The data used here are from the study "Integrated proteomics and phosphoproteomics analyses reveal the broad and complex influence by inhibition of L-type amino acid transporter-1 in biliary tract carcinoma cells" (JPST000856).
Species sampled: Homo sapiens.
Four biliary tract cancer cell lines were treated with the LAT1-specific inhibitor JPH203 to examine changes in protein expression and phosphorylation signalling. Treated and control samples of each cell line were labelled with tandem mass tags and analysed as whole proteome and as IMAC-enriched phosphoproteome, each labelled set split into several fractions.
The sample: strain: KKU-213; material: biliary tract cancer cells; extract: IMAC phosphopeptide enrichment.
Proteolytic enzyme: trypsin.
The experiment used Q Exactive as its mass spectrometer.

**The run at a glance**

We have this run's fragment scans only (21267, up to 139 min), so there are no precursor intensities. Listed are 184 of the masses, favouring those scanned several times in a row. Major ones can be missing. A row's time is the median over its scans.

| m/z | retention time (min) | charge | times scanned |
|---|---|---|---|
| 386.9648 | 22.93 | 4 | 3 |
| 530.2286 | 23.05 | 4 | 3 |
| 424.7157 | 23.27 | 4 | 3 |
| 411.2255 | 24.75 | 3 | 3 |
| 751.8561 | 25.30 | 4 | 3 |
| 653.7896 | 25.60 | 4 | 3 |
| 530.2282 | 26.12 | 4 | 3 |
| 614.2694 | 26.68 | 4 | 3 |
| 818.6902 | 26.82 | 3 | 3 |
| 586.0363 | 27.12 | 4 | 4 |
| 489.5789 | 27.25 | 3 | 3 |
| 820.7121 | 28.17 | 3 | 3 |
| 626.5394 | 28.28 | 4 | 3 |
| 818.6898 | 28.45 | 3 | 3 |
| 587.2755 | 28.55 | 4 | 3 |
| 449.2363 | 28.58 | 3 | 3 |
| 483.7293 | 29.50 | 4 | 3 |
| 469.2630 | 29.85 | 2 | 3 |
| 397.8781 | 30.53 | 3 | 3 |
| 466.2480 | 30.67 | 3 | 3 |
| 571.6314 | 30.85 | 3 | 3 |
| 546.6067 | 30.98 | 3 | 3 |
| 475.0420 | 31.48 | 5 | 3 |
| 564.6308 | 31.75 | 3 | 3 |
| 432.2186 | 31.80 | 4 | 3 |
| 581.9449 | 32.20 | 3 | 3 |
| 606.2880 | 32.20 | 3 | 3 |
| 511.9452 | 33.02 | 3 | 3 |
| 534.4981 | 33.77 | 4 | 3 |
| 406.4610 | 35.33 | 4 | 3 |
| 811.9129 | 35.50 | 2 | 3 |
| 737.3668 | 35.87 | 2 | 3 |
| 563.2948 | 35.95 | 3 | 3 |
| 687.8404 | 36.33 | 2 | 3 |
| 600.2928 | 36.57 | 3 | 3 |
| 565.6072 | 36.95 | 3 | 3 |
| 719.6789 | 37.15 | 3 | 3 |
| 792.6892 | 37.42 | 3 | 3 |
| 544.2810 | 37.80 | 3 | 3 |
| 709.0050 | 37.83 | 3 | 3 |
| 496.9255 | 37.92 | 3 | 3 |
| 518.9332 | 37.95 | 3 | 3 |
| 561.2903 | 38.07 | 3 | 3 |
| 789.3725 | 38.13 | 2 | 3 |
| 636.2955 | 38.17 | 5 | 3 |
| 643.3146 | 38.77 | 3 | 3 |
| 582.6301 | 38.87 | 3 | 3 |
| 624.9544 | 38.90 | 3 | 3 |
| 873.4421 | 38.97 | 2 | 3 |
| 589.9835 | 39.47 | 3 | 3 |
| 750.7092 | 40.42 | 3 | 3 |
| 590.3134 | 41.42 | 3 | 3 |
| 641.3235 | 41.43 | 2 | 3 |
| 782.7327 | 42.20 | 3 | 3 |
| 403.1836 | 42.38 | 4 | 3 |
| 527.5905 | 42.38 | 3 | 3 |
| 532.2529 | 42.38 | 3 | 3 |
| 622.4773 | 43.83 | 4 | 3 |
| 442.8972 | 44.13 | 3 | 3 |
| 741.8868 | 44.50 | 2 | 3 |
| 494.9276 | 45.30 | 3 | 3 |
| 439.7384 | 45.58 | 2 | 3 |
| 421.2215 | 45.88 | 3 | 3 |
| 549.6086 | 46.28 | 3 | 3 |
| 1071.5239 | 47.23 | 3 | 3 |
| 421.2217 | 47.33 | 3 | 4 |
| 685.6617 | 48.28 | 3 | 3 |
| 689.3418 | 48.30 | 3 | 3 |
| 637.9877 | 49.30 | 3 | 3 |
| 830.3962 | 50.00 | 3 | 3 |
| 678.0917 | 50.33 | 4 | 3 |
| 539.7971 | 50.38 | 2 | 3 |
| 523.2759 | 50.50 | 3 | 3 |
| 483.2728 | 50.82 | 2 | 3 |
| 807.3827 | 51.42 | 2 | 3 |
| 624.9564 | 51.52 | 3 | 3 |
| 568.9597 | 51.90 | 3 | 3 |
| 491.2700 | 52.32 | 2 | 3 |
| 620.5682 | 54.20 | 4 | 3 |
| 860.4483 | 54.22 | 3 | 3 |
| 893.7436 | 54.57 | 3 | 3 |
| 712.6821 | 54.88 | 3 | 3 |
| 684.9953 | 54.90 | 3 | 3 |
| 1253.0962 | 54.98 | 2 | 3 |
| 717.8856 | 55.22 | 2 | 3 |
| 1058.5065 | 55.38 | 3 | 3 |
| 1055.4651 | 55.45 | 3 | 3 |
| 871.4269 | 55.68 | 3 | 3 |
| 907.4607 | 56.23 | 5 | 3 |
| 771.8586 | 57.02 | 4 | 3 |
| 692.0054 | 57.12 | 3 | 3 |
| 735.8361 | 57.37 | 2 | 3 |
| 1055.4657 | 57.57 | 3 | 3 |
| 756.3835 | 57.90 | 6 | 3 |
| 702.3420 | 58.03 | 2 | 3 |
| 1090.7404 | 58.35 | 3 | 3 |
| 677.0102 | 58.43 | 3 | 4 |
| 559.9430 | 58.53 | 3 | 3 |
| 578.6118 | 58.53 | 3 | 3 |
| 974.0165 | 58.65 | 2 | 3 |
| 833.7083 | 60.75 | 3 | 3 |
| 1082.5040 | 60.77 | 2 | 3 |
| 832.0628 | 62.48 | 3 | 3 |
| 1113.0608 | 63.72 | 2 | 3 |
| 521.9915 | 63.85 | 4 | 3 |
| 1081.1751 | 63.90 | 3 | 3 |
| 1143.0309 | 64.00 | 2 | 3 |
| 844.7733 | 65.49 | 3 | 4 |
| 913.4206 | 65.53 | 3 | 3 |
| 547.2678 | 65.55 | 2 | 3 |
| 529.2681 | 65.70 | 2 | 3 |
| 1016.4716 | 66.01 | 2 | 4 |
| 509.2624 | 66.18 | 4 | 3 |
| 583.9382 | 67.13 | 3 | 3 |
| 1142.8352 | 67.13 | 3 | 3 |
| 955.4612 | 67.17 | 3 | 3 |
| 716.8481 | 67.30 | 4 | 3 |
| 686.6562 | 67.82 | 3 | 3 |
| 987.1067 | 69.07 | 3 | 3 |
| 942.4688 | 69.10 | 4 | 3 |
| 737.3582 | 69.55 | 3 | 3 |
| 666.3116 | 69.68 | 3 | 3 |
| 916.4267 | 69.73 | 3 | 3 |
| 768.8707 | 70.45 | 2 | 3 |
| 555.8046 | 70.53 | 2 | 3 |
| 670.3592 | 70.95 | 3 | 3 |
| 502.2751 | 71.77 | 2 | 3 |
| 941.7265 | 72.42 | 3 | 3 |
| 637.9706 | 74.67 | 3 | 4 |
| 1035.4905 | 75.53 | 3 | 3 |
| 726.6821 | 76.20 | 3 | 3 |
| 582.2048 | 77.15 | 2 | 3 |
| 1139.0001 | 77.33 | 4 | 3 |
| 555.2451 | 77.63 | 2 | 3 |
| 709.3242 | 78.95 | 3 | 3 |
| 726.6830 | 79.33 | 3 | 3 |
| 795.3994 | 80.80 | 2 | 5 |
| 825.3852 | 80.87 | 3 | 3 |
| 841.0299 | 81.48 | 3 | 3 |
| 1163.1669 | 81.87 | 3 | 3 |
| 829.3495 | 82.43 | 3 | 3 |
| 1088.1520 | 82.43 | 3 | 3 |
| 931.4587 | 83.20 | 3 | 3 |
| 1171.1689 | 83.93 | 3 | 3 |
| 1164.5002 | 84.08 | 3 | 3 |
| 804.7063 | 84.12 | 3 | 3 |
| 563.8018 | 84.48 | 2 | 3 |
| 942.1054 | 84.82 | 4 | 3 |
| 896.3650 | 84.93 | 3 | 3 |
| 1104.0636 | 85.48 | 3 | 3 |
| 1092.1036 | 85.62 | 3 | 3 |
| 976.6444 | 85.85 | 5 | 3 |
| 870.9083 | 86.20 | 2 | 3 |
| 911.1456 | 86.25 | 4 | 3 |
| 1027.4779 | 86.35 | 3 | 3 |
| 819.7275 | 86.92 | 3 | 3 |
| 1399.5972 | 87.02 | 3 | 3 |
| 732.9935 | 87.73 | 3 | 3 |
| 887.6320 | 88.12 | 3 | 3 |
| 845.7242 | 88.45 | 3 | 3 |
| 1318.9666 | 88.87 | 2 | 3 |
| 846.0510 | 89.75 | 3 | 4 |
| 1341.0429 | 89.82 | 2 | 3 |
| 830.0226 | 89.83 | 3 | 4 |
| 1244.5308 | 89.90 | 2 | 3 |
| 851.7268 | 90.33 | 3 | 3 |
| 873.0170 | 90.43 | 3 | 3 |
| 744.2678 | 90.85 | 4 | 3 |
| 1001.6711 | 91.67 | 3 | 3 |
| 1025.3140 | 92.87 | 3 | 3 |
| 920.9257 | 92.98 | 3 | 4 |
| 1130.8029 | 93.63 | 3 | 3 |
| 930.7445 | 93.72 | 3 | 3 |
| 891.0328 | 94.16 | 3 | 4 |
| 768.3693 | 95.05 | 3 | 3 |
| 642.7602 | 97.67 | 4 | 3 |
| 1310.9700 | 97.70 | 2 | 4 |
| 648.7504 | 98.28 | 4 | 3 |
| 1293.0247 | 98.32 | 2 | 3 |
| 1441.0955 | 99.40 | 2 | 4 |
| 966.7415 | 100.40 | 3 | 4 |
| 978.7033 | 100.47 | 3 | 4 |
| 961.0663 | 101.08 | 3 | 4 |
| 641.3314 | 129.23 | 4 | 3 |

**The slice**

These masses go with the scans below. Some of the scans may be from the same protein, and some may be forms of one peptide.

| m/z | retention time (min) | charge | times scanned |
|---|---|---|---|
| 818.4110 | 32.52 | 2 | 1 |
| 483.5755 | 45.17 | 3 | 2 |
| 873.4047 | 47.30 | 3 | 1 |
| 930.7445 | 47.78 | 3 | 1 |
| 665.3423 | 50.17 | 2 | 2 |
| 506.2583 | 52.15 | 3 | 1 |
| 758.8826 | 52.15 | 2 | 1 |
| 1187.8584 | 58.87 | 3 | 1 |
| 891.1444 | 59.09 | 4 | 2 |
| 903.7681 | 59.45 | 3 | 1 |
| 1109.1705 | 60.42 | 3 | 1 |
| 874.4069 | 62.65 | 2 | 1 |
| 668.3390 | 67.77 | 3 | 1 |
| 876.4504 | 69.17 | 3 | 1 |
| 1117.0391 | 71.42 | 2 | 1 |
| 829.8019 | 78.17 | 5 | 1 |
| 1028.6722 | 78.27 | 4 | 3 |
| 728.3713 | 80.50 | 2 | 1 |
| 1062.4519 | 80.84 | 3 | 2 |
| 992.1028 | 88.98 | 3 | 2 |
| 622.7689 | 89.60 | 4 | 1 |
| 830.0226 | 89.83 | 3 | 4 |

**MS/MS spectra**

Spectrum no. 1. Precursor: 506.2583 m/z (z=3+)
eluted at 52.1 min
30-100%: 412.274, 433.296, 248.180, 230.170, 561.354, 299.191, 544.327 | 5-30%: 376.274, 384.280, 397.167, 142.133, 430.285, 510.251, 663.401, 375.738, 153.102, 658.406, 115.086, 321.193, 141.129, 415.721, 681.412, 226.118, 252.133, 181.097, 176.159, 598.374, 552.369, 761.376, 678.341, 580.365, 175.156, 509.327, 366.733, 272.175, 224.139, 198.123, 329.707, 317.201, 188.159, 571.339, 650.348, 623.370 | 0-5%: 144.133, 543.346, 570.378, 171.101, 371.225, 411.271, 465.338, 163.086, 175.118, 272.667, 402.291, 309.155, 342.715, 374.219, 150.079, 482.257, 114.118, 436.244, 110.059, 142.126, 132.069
Ions assigned:
ion	m/z
y1 +K(+229.16)	376.274
y2 +G	433.296
y3 +Q	561.354
y4 +P	658.406
y4++	329.707
b1 +(+229.16)-S(+79.97)	397.167
b2 +L	510.251
b4 +PA	678.341
y3-H2O	543.346
y3-NH3	544.327
y3-NH3++	272.667
y4-NH3++	321.193
y5-H3PO4++	371.225
b2-H3PO4	412.274
b3-H3PO4	509.327
b4-H3PO4	580.365
b5-H3PO4	761.376
a2	482.257
a4	650.348
internal PQ-CO	198.123
internal PQ	226.118
tag ion	230.170
Putative peptide: (+229.16)-S(+79.97)LPAT(+79.97)PQGK(+229.16), probability 99%

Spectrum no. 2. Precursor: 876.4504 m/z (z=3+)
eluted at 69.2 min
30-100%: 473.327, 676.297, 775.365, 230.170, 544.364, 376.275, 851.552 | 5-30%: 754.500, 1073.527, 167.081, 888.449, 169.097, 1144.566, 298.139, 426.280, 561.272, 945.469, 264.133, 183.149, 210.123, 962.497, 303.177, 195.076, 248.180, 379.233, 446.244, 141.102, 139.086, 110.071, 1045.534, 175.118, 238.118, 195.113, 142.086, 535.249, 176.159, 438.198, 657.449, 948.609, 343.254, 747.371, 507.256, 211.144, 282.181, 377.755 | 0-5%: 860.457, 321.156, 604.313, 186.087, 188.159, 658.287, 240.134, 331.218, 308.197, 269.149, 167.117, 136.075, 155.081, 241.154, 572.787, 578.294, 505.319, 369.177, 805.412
Ions assigned:
ion	m/z
y1 +K(+229.16)	376.275
y2 +P	473.327
y3 +A	544.364
y4 +I	657.449
y5 +P	754.500
y5++	377.755
y6 +P	851.552
y6++	426.280
y7 +P	948.609
b1 +(+229.16)-T	331.218
b2 +D	446.244
b3 +D	561.272
b4 +D	676.297
b5 +V	775.365
b6 +I	888.449
b7 +G	945.469
b8 +Q	1073.527
b9 +A	1144.566
b4-H2O	658.287
a5	747.371
a6	860.457
a8	1045.534
internal AP-CO	141.102
internal PP-CO	167.117
internal AP	169.097
internal PI-CO	183.149
internal GQ	186.087
internal PP	195.113
internal PI	211.144
internal APA	240.134
internal PIA	282.181
internal PAE	298.139
internal PPI	308.197
internal APAE	369.177
internal PPIA	379.233
tag ion	230.170
Putative peptide: (+229.16)-TDDDVIGQAPAEAS(+79.97)PPPIAPK(+229.16), probability 99%

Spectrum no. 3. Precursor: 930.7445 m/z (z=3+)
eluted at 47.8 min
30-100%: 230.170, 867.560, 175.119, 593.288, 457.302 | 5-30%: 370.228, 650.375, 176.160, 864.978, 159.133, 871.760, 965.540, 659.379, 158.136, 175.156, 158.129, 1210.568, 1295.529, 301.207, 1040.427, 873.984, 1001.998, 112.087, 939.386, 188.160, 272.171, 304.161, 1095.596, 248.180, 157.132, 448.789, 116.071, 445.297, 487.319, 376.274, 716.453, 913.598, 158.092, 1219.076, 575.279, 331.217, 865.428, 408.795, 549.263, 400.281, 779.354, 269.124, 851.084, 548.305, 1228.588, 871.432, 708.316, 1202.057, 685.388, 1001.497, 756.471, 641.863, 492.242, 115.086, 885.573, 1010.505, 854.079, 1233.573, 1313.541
Ions assigned:
ion	m/z
y1 +R	175.119
y2 +E	304.161
y4 +ST	492.242
y5 +T	593.288
y6 +D	708.316
y7 +A	779.354
y8 +C(+57.02)	939.386
y9 +T	1040.427
b1 +(+229.16)-T	331.217
b2 +R	487.319
y1-NH3	158.092
y5-H2O	575.279
y11-H3PO4	1295.529
b4-H3PO4	913.598
b4-H3PO4++	457.302
b8-H3PO4++	650.375
immonium R-NH3	112.087
tag ion	230.170
Putative peptide: (+229.16)-TRK(+229.16)S(+79.97)PSSDS(+79.97)WTC(+57.02)ADTSTER, probability 85%

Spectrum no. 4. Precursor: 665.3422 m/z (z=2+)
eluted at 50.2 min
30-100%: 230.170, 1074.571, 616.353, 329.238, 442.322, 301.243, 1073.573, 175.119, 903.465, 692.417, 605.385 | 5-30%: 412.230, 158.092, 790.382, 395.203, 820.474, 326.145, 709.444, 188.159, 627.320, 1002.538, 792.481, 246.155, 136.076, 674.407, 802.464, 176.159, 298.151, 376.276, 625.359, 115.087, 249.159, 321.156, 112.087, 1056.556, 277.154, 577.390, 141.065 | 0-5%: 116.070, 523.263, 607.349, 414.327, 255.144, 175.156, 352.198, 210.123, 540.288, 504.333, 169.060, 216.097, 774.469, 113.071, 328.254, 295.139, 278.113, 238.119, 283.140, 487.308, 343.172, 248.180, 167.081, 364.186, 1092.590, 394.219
Ions assigned:
ion	m/z
y1 +R	175.119
y2 +A	246.155
b1 +(+229.16)-V	329.238
b2 +I	442.322
b3 +Y	605.385
b4 +S	692.417
b5 +Q	820.474
y1-NH3	158.092
y4-H3PO4	412.230
y5-H3PO4	540.288
y6-H3PO4	627.320
y7-H3PO4	790.382
y8-H3PO4	903.465
b4-H2O	674.407
b5-H2O	802.464
a1	301.243
a2	414.327
a3	577.390
a5	792.481
precursor-H3PO4++	616.353
internal SQ	216.097
internal IY-CO	249.159
internal IY	277.154
internal IYS	364.186
immonium R-NH3	112.087
immonium Y	136.076
tag ion	230.170
Putative peptide: (+229.16)-VIYSQPS(+79.97)AR, probability 99%

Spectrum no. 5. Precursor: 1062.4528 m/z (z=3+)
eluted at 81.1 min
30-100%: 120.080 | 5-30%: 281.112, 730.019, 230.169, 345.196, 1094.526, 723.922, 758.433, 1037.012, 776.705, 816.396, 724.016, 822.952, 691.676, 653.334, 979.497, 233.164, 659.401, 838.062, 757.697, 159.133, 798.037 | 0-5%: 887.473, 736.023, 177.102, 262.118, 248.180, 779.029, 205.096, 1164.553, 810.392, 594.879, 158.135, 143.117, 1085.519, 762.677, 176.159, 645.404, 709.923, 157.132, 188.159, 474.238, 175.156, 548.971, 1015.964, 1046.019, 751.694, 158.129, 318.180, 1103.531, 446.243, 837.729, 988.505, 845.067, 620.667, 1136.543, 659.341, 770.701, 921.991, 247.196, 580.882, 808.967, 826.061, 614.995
Ions assigned:
ion	m/z
y2 +FD	281.112
b1 +(+229.16)-D	345.196
b2 +E	474.238
b4++ +K(+229.16)K(+229.16)	594.879
b5++ +E	659.401
b6++ +E	723.922
b7-H3PO4++	758.433
b8-H3PO4++	822.952
b9-H3PO4++	887.473
a2	446.243
internal GF-CO	177.102
internal GF	205.096
internal GFG	262.118
internal FGL	318.180
immonium F	120.080
tag ion	230.169
Putative peptide: (+229.16)-DEK(+229.16)K(+229.16)EES(+79.97)EES(+79.97)DDDM(+15.99)GFGLFD, probability 90%

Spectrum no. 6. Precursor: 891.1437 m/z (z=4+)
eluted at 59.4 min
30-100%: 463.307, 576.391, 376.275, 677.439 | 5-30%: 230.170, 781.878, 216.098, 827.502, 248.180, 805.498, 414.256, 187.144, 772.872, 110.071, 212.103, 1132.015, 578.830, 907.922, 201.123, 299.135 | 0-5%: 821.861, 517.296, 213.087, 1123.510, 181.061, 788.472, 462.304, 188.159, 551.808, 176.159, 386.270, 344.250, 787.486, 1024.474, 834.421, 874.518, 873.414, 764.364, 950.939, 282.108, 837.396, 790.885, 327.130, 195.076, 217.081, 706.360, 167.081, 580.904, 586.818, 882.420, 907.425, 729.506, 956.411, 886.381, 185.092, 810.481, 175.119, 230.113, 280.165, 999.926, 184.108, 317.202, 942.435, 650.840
Ions assigned:
ion	m/z
y1 +K(+229.16)	376.275
y2 +S	463.307
y3 +I	576.391
y4 +T	677.439
y5 +Q	805.498
y15++	999.926
b1 +(+229.16)-R	386.270
b5	827.502
b5++	414.256
y5-H2O	787.486
y5-NH3	788.472
y6-H3PO4	874.518
y10-H2O++	706.360
y15-H3PO4++	950.939
b5-NH3	810.481
b7-H3PO4++	517.296
b12-H3PO4++	790.885
internal IS	201.123
internal QT-H2O	212.103
internal SQ	216.098
internal SE	217.081
internal QT	230.113
immonium H	110.071
tag ion	230.170
Putative peptide: (+229.16)-RGLRDS(+79.97)HSSEEDEAS(+79.97)SQTDLS(+79.97)QTISK(+229.16), probability 20% or (+229.16)-RGLRDS(+79.97)HSSEEDEASS(+79.97)QTDLS(+79.97)QTISK(+229.16), probability 20% or (+229.16)-RGLRDS(+79.97)HSSEEDEASSQT(+79.97)DLS(+79.97)QTISK(+229.16), probability 15% or (+229.16)-RGLRDS(+79.97)HSSEEDEAS(+79.97)S(+79.97)QTDLSQTISK(+229.16), probability 5%
Localization is not certain.

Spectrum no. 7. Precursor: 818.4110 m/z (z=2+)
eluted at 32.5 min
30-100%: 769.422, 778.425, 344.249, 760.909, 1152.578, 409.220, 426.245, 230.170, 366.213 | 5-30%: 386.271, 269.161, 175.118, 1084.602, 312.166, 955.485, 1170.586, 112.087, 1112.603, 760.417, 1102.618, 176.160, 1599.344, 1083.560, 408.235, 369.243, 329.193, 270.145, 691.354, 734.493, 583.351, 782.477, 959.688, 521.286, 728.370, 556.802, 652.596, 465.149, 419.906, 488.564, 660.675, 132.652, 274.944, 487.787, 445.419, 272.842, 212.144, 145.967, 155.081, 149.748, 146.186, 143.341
Ions assigned:
ion	m/z
y1 +R	175.118
y3 +PG	329.193
y4 +P	426.245
y8	728.370
y11 +AGV	955.485
y12 +Q	1083.560
b1 +(+229.16)-R	386.271
y3-NH3	312.166
y4-H2O	408.235
y4-NH3	409.220
y13-H3PO4	1152.578
b3-H3PO4	583.351
b9-H3PO4++	521.286
b10-H3PO4	1112.603
b10-H3PO4++	556.802
precursor-H3PO4++	769.422
internal PG	155.081
immonium R-NH3	112.087
tag ion	230.170
Putative peptide: (+229.16)-RS(+79.97)QAGVSSGAPPGR, probability 99%

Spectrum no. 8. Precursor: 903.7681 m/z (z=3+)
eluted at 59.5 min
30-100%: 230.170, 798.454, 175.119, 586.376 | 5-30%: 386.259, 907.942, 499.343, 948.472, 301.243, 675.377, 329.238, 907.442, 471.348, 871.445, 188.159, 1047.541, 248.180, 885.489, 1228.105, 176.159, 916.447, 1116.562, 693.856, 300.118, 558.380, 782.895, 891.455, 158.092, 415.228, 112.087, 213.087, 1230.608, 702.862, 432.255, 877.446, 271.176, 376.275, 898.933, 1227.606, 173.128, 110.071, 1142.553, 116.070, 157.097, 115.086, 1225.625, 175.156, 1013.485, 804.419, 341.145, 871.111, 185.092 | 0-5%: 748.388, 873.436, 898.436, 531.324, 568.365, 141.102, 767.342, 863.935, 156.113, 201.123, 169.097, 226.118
Ions assigned:
ion	m/z
y1 +R	175.119
y4 +GSI	432.255
y5 +V	531.324
y7 +GS	675.377
y8 +E	804.419
y9 +S	891.455
y10 +G	948.472
y11 +V	1047.541
b1 +(+229.16)-V	329.238
b2 +G	386.259
b3 +L	499.343
b4 +S	586.376
b6 +PD	798.454
b7 +S	885.489
b11	1225.625
b13++ +RN	748.388
y1-NH3	158.092
y2-NH3	271.176
y4-NH3	415.228
y9-H2O	873.436
y12-H3PO4	1116.562
y13-H3PO4	1230.608
y14-H3PO4++	693.856
y19-H3PO4++	907.442
y21-H3PO4++	1013.485
b4-H2O	568.365
b14-H3PO4++	782.895
a1	301.243
a3	471.348
a4	558.380
precursor-H3PO4+++	871.111
internal PA-CO	141.102
internal VG	157.097
internal PA	169.097
internal LS-CO	173.128
internal SP	185.092
internal LS	201.123
internal PD	213.087
internal PAG	226.118
internal SPD	300.118
internal PAGD	341.145
immonium R-NH3	112.087
tag ion	230.170
precursor-H3PO4+++ isotope	871.445
y19-H3PO4++ isotope	907.942
Putative peptide: (+229.16)-VGLSPDSPAGDRNS(+79.97)VGSEGSVGSIR, probability 90%

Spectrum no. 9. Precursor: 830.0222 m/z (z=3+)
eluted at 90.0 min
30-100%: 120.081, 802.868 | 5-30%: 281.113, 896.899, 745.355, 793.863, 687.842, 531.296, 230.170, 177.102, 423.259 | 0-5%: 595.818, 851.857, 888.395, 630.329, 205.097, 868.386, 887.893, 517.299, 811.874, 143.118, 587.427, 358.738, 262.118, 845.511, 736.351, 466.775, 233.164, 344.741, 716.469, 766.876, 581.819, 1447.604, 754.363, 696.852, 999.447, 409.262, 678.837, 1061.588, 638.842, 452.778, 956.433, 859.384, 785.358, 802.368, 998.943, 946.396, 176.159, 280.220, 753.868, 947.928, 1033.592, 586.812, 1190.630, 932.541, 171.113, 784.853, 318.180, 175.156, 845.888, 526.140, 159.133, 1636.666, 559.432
Ions assigned:
ion	m/z
y2 +FD	281.113
b1 +(+229.16)-K(+229.16)	587.427
b2 +E	716.469
b2++	358.738
b3 +E	845.511
b3++	423.259
b4 +S	932.541
b4++	466.775
b5 +E	1061.588
b5++	531.296
b6 +E	1190.630
b6++	595.818
b10++	851.857
b6-H2O++	586.812
b7-H3PO4++	630.329
b8-H3PO4++	687.842
b9-H3PO4++	745.355
b10-H3PO4++	802.868
b11-H3PO4++	868.386
b12-H3PO4++	896.899
b14-H3PO4++	998.943
a1	559.432
a5	1033.592
internal GL-CO	143.118
internal GL	171.113
internal GF-CO	177.102
internal GF	205.097
internal GFG	262.118
internal FGL	318.180
immonium F	120.081
tag ion	230.170
b14-H3PO4++ isotope	999.447
Putative peptide: (+229.16)-K(+229.16)EESEES(+79.97)DDDMGFGLFD, probability 99%

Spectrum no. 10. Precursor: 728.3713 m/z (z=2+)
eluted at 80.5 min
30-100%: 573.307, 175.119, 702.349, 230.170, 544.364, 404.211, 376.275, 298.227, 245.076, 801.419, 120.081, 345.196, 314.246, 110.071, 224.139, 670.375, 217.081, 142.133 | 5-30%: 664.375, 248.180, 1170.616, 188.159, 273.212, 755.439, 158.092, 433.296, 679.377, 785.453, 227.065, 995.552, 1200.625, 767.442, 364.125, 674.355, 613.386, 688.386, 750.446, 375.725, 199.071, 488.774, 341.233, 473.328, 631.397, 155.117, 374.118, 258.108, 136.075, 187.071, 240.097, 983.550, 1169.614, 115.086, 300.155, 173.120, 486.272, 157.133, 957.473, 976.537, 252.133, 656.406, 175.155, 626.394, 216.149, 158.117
Ions assigned:
ion	m/z
y1 +R	175.119
b1 +(+229.16)-D	345.196
b3 +ID	573.307
b4 +E	702.349
b5 +V	801.419
y1-NH3	158.092
y6-H3PO4	656.406
y7-H3PO4	785.453
b7-H3PO4	957.473
a4	674.355
precursor-H3PO4++	679.377
tag ion	230.170
Putative peptide: (+229.16)-DIDEVSS(+79.97)LLR, probability 75% or (+229.16)-DIDEVS(+79.97)SLLR, probability 25%
Localization is not certain.

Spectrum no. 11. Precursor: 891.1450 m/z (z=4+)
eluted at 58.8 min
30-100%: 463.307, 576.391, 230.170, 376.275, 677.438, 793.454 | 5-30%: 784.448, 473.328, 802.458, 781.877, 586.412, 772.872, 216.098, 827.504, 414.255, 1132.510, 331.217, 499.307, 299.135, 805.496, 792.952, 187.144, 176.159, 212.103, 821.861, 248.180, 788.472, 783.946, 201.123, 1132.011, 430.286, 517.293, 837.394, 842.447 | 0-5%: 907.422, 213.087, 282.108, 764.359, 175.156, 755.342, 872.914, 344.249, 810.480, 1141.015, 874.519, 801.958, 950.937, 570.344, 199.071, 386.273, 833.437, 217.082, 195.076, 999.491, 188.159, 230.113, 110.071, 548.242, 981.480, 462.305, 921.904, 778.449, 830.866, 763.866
Ions assigned:
ion	m/z
y1 +K(+229.16)	376.275
y2 +S	463.307
y3 +I	576.391
y4 +T	677.438
y5 +Q	805.496
b1 +(+229.16)-R	386.273
b5	827.504
b5++	414.255
y5-NH3	788.472
y6-H3PO4	874.519
y15-H2O++	950.937
b5-NH3	810.480
b7-H3PO4++	517.293
b12-H3PO4++	830.866
internal TD-H2O	199.071
internal IS	201.123
internal QT-H2O	212.103
internal SQ	216.098
internal TD	217.082
internal QT	230.113
immonium H	110.071
tag ion	230.170
Putative peptide: (+229.16)-RGLRDS(+79.97)HSS(+79.97)EEDEASSQTDLS(+79.97)QTISK(+229.16), probability 15% or (+229.16)-RGLRDS(+79.97)HS(+79.97)SEEDEASSQTDLS(+79.97)QTISK(+229.16), probability 10% or (+229.16)-RGLRDS(+79.97)HSS(+79.97)EEDEAS(+79.97)SQTDLSQTISK(+229.16), probability 10% or (+229.16)-RGLRDS(+79.97)HS(+79.97)SEEDEAS(+79.97)SQTDLSQTISK(+229.16), probability 10%
Localization is not certain.

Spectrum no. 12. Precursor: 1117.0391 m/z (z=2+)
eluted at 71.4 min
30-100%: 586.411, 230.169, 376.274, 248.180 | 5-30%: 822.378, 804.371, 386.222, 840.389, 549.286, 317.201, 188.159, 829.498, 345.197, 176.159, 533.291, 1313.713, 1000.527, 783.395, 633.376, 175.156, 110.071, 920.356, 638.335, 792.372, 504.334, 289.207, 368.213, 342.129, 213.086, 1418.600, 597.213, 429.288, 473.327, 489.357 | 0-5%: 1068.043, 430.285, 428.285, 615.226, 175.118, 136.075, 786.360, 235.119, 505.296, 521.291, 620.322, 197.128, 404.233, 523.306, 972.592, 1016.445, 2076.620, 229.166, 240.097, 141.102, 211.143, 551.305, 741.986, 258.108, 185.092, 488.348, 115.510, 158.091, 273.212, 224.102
Ions assigned:
ion	m/z
y1 +K(+229.16)	376.274
y2 +L	489.357
y3 +P	586.411
y7	972.592
y10 +PDE	1313.713
b1 +(+229.16)-S	317.201
b2 +S	404.233
b3 +F	551.305
b4 +S	638.335
b6 +S(+79.97)D	920.356
b2-H2O	386.222
b3-H2O	533.291
b4-H2O	620.322
b6-H3PO4	822.378
a1	289.207
a3	523.306
precursor-H3PO4++	1068.043
internal DP-CO	185.092
internal IP	211.143
internal DP	213.086
internal PDE	342.129
internal PDESEG	615.226
tag ion	230.169
Putative peptide: (+229.16)-SSFSS(+79.97)DPDESEGIPLK(+229.16), probability 95% or (+229.16)-SSFS(+79.97)SDPDESEGIPLK(+229.16), probability 5%
Localization is not certain.

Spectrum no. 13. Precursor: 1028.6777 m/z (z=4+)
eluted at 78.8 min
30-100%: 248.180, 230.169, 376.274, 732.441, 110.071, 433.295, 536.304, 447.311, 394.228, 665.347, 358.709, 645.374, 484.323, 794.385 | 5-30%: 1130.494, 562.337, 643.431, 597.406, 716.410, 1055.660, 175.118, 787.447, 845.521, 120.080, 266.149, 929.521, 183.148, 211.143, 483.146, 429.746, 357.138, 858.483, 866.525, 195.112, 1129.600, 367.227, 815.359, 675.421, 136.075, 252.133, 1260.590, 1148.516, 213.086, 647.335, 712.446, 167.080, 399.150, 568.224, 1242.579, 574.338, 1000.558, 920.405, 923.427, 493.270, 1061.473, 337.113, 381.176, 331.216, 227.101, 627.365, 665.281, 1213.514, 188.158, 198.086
Ions assigned: no assignments
Putative peptide: no reliable match

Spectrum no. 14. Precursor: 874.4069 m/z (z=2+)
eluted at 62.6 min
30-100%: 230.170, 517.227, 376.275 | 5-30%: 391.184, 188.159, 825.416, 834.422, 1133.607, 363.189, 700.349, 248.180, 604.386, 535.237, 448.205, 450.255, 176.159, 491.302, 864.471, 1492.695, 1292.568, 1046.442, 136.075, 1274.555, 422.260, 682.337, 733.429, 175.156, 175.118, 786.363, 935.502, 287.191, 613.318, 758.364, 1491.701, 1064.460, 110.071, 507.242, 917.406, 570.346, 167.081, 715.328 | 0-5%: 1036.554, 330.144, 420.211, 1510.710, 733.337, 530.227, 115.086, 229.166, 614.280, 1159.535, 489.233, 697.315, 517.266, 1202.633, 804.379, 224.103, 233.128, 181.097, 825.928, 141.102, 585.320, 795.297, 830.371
Ions assigned:
ion	m/z
y1 +K(+229.16)	376.275
y2 +D	491.302
y3 +I	604.386
y4 +E	733.429
y5 +M	864.471
y6 +A	935.502
y7 +T	1036.554
y8 +P	1133.607
y9-H3PO4	1202.633
tag ion	230.170
Putative peptide: (+229.16)-C(+57.02)GS(+79.97)PTAMEIDK(+229.16) with an M+1 precursor, probability 98%

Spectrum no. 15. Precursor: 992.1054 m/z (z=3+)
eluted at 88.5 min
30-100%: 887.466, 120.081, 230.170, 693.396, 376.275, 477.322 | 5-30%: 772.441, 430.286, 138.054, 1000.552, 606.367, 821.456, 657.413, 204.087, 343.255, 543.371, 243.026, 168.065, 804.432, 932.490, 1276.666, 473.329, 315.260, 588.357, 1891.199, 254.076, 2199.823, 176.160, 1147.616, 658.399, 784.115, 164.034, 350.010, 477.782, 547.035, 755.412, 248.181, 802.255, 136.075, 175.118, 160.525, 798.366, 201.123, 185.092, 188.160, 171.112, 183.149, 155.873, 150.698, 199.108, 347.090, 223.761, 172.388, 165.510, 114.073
Ions assigned: no assignments
Putative peptide: unidentified

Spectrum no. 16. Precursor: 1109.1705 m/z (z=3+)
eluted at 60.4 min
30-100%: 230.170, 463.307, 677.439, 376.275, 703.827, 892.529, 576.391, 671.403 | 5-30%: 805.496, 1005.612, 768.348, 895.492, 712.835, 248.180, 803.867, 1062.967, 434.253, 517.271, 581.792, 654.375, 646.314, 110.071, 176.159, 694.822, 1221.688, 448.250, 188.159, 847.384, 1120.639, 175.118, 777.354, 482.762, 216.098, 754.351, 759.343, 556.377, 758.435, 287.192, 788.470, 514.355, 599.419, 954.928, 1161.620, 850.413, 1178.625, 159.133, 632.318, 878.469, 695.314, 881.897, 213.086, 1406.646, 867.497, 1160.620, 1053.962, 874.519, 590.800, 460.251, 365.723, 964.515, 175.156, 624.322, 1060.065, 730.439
Ions assigned:
ion	m/z
y1 +K(+229.16)	376.275
y2 +S	463.307
y3 +I	576.391
y4 +T	677.439
y5 +Q	805.496
y6 +S	892.529
y7 +L	1005.612
y8 +D	1120.639
y9 +T	1221.688
b1 +(+229.16)-G	287.192
b3 +LR	556.377
b4 +D	671.403
b5 +S	758.435
b6 +H	895.492
b6++	448.250
y5-NH3	788.470
y6-H2O	874.519
b4-NH3	654.375
b6-NH3	878.469
b7-H3PO4	964.515
b7-H3PO4++	482.762
b9-H3PO4++	590.800
b11-H3PO4++	712.835
b12-H3PO4++	777.354
a5	730.439
a6	867.497
internal SQ	216.098
immonium H	110.071
tag ion	230.170
Putative peptide: (+229.16)-GLRDSHS(+79.97)SEEDEASS(+79.97)QTDLSQTISK(+229.16), probability 45% or (+229.16)-GLRDSHS(+79.97)SEEDEAS(+79.97)SQTDLSQTISK(+229.16), probability 45%
Localization is not certain.

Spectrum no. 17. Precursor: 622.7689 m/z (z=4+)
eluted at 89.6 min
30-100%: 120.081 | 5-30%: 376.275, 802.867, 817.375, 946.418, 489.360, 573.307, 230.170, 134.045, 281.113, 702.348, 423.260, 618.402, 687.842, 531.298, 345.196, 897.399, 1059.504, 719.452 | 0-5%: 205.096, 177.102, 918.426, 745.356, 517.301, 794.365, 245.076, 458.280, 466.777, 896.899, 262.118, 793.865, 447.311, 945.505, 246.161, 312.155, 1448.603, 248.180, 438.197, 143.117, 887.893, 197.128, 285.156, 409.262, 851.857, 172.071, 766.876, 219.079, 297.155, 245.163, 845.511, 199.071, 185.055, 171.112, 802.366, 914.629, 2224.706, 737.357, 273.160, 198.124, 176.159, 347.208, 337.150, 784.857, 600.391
The same neutral mass as scan 9, at another charge and at about the same time. Recurring here: scan 9's b3, b3++, b4++, b5++, b10++ and y2.
Ions assigned:
ion	m/z
y1 +D	134.045
y2 +F	281.113
b3 +(+229.16)-K(+229.16)EE	845.511
b3++	423.260
b4++ +S	466.777
b5++ +E	531.298
b10++	851.857
b8-H3PO4++	687.842
b9-H3PO4++	745.356
b10-H3PO4++	802.867
b12-H3PO4++	896.899
internal GL-CO	143.117
internal GL	171.112
internal GF-CO	177.102
internal GF	205.096
internal GFG	262.118
immonium F	120.081
tag ion	230.170
b12-H3PO4++ isotope	897.399
Putative peptide: (+229.16)-K(+229.16)EESEES(+79.97)DDDMGFGLFD, probability 98%

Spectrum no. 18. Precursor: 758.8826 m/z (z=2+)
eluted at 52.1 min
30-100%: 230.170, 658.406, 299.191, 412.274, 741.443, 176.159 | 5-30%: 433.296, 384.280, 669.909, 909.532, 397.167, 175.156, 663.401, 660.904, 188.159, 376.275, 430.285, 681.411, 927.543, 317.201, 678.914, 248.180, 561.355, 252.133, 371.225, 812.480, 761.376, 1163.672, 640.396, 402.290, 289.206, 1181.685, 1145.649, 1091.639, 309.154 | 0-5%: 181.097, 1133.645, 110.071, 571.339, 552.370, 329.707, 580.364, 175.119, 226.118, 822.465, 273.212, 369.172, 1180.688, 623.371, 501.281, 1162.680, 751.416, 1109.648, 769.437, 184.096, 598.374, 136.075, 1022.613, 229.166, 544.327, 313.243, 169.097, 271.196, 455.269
The same neutral mass as scan 1, at another charge and at about the same time. Recurring here: scan 1's b1, y1, y2, y3, y4 and y4++.
Ions assigned:
ion	m/z
y1 +K(+229.16)	376.275
y2 +G	433.296
y3 +Q	561.355
y4 +P	658.406
y4++	329.707
b1 +(+229.16)-S(+79.97)	397.167
y3-NH3	544.327
y4-H2O	640.396
y5-H3PO4	741.443
y5-H3PO4++	371.225
y6-H3PO4	812.480
y7-H3PO4	909.532
y7-H3PO4++	455.269
y8-H3PO4	1022.613
b2-H3PO4	412.274
b4-H3PO4	580.364
b5-H3PO4	761.376
a1	369.172
tag ion	230.170
Putative peptide: (+229.16)-S(+79.97)LPAT(+79.97)PQGK(+229.16), probability 99%

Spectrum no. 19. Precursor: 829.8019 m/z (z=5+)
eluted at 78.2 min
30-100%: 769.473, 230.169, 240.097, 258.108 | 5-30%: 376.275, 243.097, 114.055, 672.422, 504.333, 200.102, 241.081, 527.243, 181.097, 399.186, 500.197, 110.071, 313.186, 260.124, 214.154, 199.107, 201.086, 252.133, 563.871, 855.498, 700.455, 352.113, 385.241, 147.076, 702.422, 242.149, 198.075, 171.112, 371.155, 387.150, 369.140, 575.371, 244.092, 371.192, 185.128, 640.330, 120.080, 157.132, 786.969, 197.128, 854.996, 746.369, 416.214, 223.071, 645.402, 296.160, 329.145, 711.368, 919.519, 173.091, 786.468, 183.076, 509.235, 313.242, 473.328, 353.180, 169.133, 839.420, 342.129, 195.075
Ions assigned:
ion	m/z
y1 +K(+229.16)	376.275
y2 +Q	504.333
y3 +A	575.371
y4 +P	672.422
y5 +P	769.473
y5++	385.241
y6++ +K(+229.16)	563.871
y7++ +Y	645.402
y8++ +N	702.422
b1 +(+42.01)-A	114.055
b2 +E	243.097
b3 +Q	371.155
b4 +E	500.197
y10-H3PO4++	786.468
y11-H3PO4++	854.996
y12-H3PO4++	919.519
internal QLA	313.186
internal AEQ	329.145
internal EQL-H2O	353.180
internal EQE-H2O	369.140
internal EQL	371.192
internal EQE	387.150
internal EPTA	399.186
internal PTAEQ	527.243
internal PTAEQL	640.330
immonium H	110.071
tag ion	230.169
y10-H3PO4++ isotope	786.969
y11-H3PO4++ isotope	855.498
Putative peptide: (+42.01)-AEQEPTAEQLAQIAAENEEDEHS(+79.97)VNYK(+229.16)PPAQK(+229.16), probability 90%

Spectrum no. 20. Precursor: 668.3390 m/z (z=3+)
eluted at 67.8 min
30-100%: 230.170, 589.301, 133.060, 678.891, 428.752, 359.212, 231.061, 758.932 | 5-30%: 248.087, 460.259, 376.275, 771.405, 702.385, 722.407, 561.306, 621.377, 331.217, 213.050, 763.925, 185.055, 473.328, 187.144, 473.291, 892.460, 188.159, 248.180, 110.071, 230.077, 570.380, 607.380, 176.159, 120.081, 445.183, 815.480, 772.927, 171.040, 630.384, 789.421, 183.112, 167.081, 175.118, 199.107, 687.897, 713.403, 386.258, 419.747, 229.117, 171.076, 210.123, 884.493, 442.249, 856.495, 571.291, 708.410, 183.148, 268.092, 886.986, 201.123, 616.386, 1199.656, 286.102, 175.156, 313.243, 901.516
Ions assigned:
ion	m/z
y1 +N	133.060
y2 +D	248.087
b1 +(+229.16)-E	359.212
b2 +T	460.259
b3 +E	589.301
b4 +I	702.385
b5 +S	789.421
b7++ +LK(+229.16)	630.384
b8++ +D	687.897
y2-H2O	230.077
y2-NH3	231.061
b2-H2O	442.249
b3-H2O	571.291
b6-H2O	884.493
b7-H2O++	621.377
b8-H2O++	678.891
b9-H3PO4++	722.407
b10-H3PO4++	772.927
b12-H3PO4++	886.986
a1	331.217
a3	561.306
internal IS-H2O	183.112
internal IS	201.123
internal LD	229.117
internal K(+229.16)D	473.291
tag ion	230.170
Putative peptide: (+229.16)-ETEISLK(+229.16)DS(+79.97)TLDN, probability 55% or (+229.16)-ETEISLK(+229.16)DST(+79.97)LDN, probability 25% or (+229.16)-ETEIS(+79.97)LK(+229.16)DSTLDN, probability 20%
Localization is not certain.

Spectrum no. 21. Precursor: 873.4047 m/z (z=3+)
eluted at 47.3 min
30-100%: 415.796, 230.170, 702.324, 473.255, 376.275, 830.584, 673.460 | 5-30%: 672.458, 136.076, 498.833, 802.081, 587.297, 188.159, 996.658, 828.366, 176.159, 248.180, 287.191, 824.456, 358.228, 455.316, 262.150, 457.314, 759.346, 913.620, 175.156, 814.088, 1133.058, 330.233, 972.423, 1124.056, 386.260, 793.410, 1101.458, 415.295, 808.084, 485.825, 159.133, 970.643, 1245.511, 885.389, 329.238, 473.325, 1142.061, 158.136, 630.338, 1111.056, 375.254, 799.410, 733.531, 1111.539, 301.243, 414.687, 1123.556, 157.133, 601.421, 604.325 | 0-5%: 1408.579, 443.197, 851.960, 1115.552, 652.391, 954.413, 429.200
Ions assigned:
ion	m/z
y1 +K(+229.16)	376.275
y2 +K(+229.16)	733.531
y3 +P	830.584
y3++	415.796
b1 +(+229.16)-G	287.191
b2 +A	358.228
b3 +D	473.255
b4 +N	587.297
b5 +D	702.324
b6 +G	759.346
y4-H3PO4	913.620
y4-H3PO4++	457.314
b7-H3PO4	828.366
b8-H3PO4	885.389
b9-H3PO4	972.423
b10-H3PO4	1101.458
b12-H3PO4	1245.511
b13-H3PO4	1408.579
a2	330.233
internal PK(+229.16)	455.316
immonium Y	136.076
tag ion	230.170
Putative peptide: (+229.16)-GADNDGS(+79.97)GSESGYTT(+79.97)PK(+229.16)K(+229.16), probability 90%

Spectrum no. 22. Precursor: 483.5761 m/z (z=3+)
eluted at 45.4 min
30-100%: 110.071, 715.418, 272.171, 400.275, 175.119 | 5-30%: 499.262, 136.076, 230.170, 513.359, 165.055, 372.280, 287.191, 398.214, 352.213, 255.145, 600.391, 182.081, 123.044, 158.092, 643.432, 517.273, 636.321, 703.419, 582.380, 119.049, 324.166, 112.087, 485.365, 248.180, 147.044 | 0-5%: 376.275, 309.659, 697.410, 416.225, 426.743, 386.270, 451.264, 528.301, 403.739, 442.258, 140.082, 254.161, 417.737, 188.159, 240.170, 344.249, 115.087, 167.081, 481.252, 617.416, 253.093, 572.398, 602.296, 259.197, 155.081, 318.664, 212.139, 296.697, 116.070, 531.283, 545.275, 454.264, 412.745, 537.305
Ions assigned:
ion	m/z
y1 +R	175.119
y2 +P	272.171
b1 +(+229.16)-G	287.191
b2 +L	400.275
b3 +L	513.359
b4 +S	600.391
y1-NH3	158.092
y2-H2O	254.161
y2-NH3	255.145
y4-H3PO4	398.214
y5-H3PO4	499.262
y6-H3PO4	636.321
y6-H3PO4++	318.664
b4-H2O	582.380
b5-NH3	697.410
b6-NH3++	417.737
a1	259.197
a2	372.280
a3	485.365
a4	572.398
immonium H	110.071
immonium R-NH3	112.087
tag ion	230.170
Putative peptide: (+229.16)-GLLSNHTGS(+79.97)PR with an M+1 precursor, probability 75% or (+229.16)-GLLSNHT(+79.97)GSPR with an M+1 precursor, probability 20%
Localization is not certain.

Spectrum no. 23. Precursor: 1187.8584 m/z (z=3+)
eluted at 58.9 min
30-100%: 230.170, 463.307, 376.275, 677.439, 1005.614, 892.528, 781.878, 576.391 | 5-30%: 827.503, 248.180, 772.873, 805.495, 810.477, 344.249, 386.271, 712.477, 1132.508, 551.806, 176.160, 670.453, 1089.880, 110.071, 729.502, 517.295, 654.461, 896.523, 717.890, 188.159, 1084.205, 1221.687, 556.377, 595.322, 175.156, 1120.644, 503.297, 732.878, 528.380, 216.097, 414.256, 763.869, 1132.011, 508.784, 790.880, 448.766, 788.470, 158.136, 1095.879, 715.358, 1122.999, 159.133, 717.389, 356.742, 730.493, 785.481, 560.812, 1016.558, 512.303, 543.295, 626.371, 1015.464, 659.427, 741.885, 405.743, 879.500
Ions assigned:
ion	m/z
y1 +K(+229.16)	376.275
y2 +S	463.307
y3 +I	576.391
y4 +T	677.439
y5 +Q	805.495
y6 +S	892.528
y7 +L	1005.614
y8 +D	1120.644
y9 +T	1221.687
b1 +(+229.16)-R	386.271
b3 +GL	556.377
b4 +R	712.477
b4++	356.742
b5 +D	827.503
b5++	414.256
y4-H2O	659.427
y5-NH3	788.470
y16-H3PO4++	1015.464
b5-NH3	810.477
b5-NH3++	405.743
b6-H3PO4	896.523
b6-H3PO4++	448.766
b7-H3PO4++	517.295
b8-H3PO4++	560.812
b12-H3PO4++	790.880
a3	528.380
internal SQ	216.097
immonium H	110.071
tag ion	230.170
Putative peptide: (+229.16)-RGLRDS(+79.97)HSSEEDEAS(+79.97)S(+79.97)QTDLSQTISK(+229.16), probability 80%

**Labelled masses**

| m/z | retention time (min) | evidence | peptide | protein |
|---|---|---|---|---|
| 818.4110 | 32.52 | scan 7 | (+229.16)-RS(+79.97)QAGVSSGAPPGR | NUMA1 |
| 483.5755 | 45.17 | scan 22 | (+229.16)-GLLSNHTGS(+79.97)PR with an M+1 precursor (site uncertain) | CHAF1A |
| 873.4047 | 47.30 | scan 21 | (+229.16)-GADNDGS(+79.97)GSESGYTT(+79.97)PK(+229.16)K(+229.16) | NUFIP2 |
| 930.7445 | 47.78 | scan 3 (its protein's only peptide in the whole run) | (+229.16)-TRK(+229.16)S(+79.97)PSSDS(+79.97)WTC(+57.02)ADTSTER | ARFGAP1 (rests on one peptide) |
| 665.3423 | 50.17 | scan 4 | (+229.16)-VIYSQPS(+79.97)AR | F11R |
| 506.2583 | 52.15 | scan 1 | (+229.16)-S(+79.97)LPAT(+79.97)PQGK(+229.16) | CHAF1A |
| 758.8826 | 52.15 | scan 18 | (+229.16)-S(+79.97)LPAT(+79.97)PQGK(+229.16) | CHAF1A |
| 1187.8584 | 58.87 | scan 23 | (+229.16)-RGLRDS(+79.97)HSSEEDEAS(+79.97)S(+79.97)QTDLSQTISK(+229.16) (uncertain) | TOR1AIP1, if the peptide is right |
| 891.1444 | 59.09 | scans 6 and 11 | (+229.16)-RGLRDS(+79.97)HSSEEDEAS(+79.97)SQTDLS(+79.97)QTISK(+229.16) (only a guess) | TOR1AIP1, if the peptide is right |
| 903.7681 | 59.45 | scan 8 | (+229.16)-VGLSPDSPAGDRNS(+79.97)VGSEGSVGSIR | CASKIN2 |
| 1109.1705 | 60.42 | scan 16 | (+229.16)-GLRDSHS(+79.97)SEEDEASS(+79.97)QTDLSQTISK(+229.16) (site uncertain) | TOR1AIP1 |
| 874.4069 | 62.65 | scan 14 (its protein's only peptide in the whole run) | (+229.16)-C(+57.02)GS(+79.97)PTAMEIDK(+229.16) with an M+1 precursor | ITPKB (rests on one peptide) |
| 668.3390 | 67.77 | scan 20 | (+229.16)-ETEISLK(+229.16)DS(+79.97)TLDN (site uncertain) | PSIP1 |
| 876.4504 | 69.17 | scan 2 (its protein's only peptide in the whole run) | (+229.16)-TDDDVIGQAPAEAS(+79.97)PPPIAPK(+229.16) | COBLL1 (rests on one peptide) |
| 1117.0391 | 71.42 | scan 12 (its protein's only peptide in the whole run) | (+229.16)-SSFSS(+79.97)DPDESEGIPLK(+229.16) (site uncertain) | MKI67 (rests on one peptide) |
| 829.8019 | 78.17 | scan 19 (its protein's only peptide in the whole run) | (+42.01)-AEQEPTAEQLAQIAAENEEDEHS(+79.97)VNYK(+229.16)PPAQK(+229.16) | ARHGDIA (rests on one peptide) |
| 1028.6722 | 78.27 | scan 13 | unknown | - |
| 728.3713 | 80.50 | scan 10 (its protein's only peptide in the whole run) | (+229.16)-DIDEVSS(+79.97)LLR (site uncertain) | CCT8 (rests on one peptide) |
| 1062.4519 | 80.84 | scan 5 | (+229.16)-DEK(+229.16)K(+229.16)EES(+79.97)EES(+79.97)DDDM(+15.99)GFGLFD | RPLP2 |
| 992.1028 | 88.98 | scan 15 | unknown | - |
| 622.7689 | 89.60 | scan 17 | (+229.16)-K(+229.16)EESEES(+79.97)DDDMGFGLFD | RPLP2 (or a close relative) |
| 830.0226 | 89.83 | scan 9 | (+229.16)-K(+229.16)EESEES(+79.97)DDDMGFGLFD | RPLP2 (or a close relative) |

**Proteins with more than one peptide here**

- Scans 1, 18 and 22: 2 peptides of Chromatin assembly factor 1 subunit A (CHAF1A, Q13111). These scans cover residues 255-263 and 764-774 of its 956 residues.
- Scans 5, 9 and 17: 2 peptides of Large ribosomal subunit protein P2 (RPLP2, P05387). These scans cover residues 96-115 of its 115 residues. 1 of the peptides could also come from a close relative.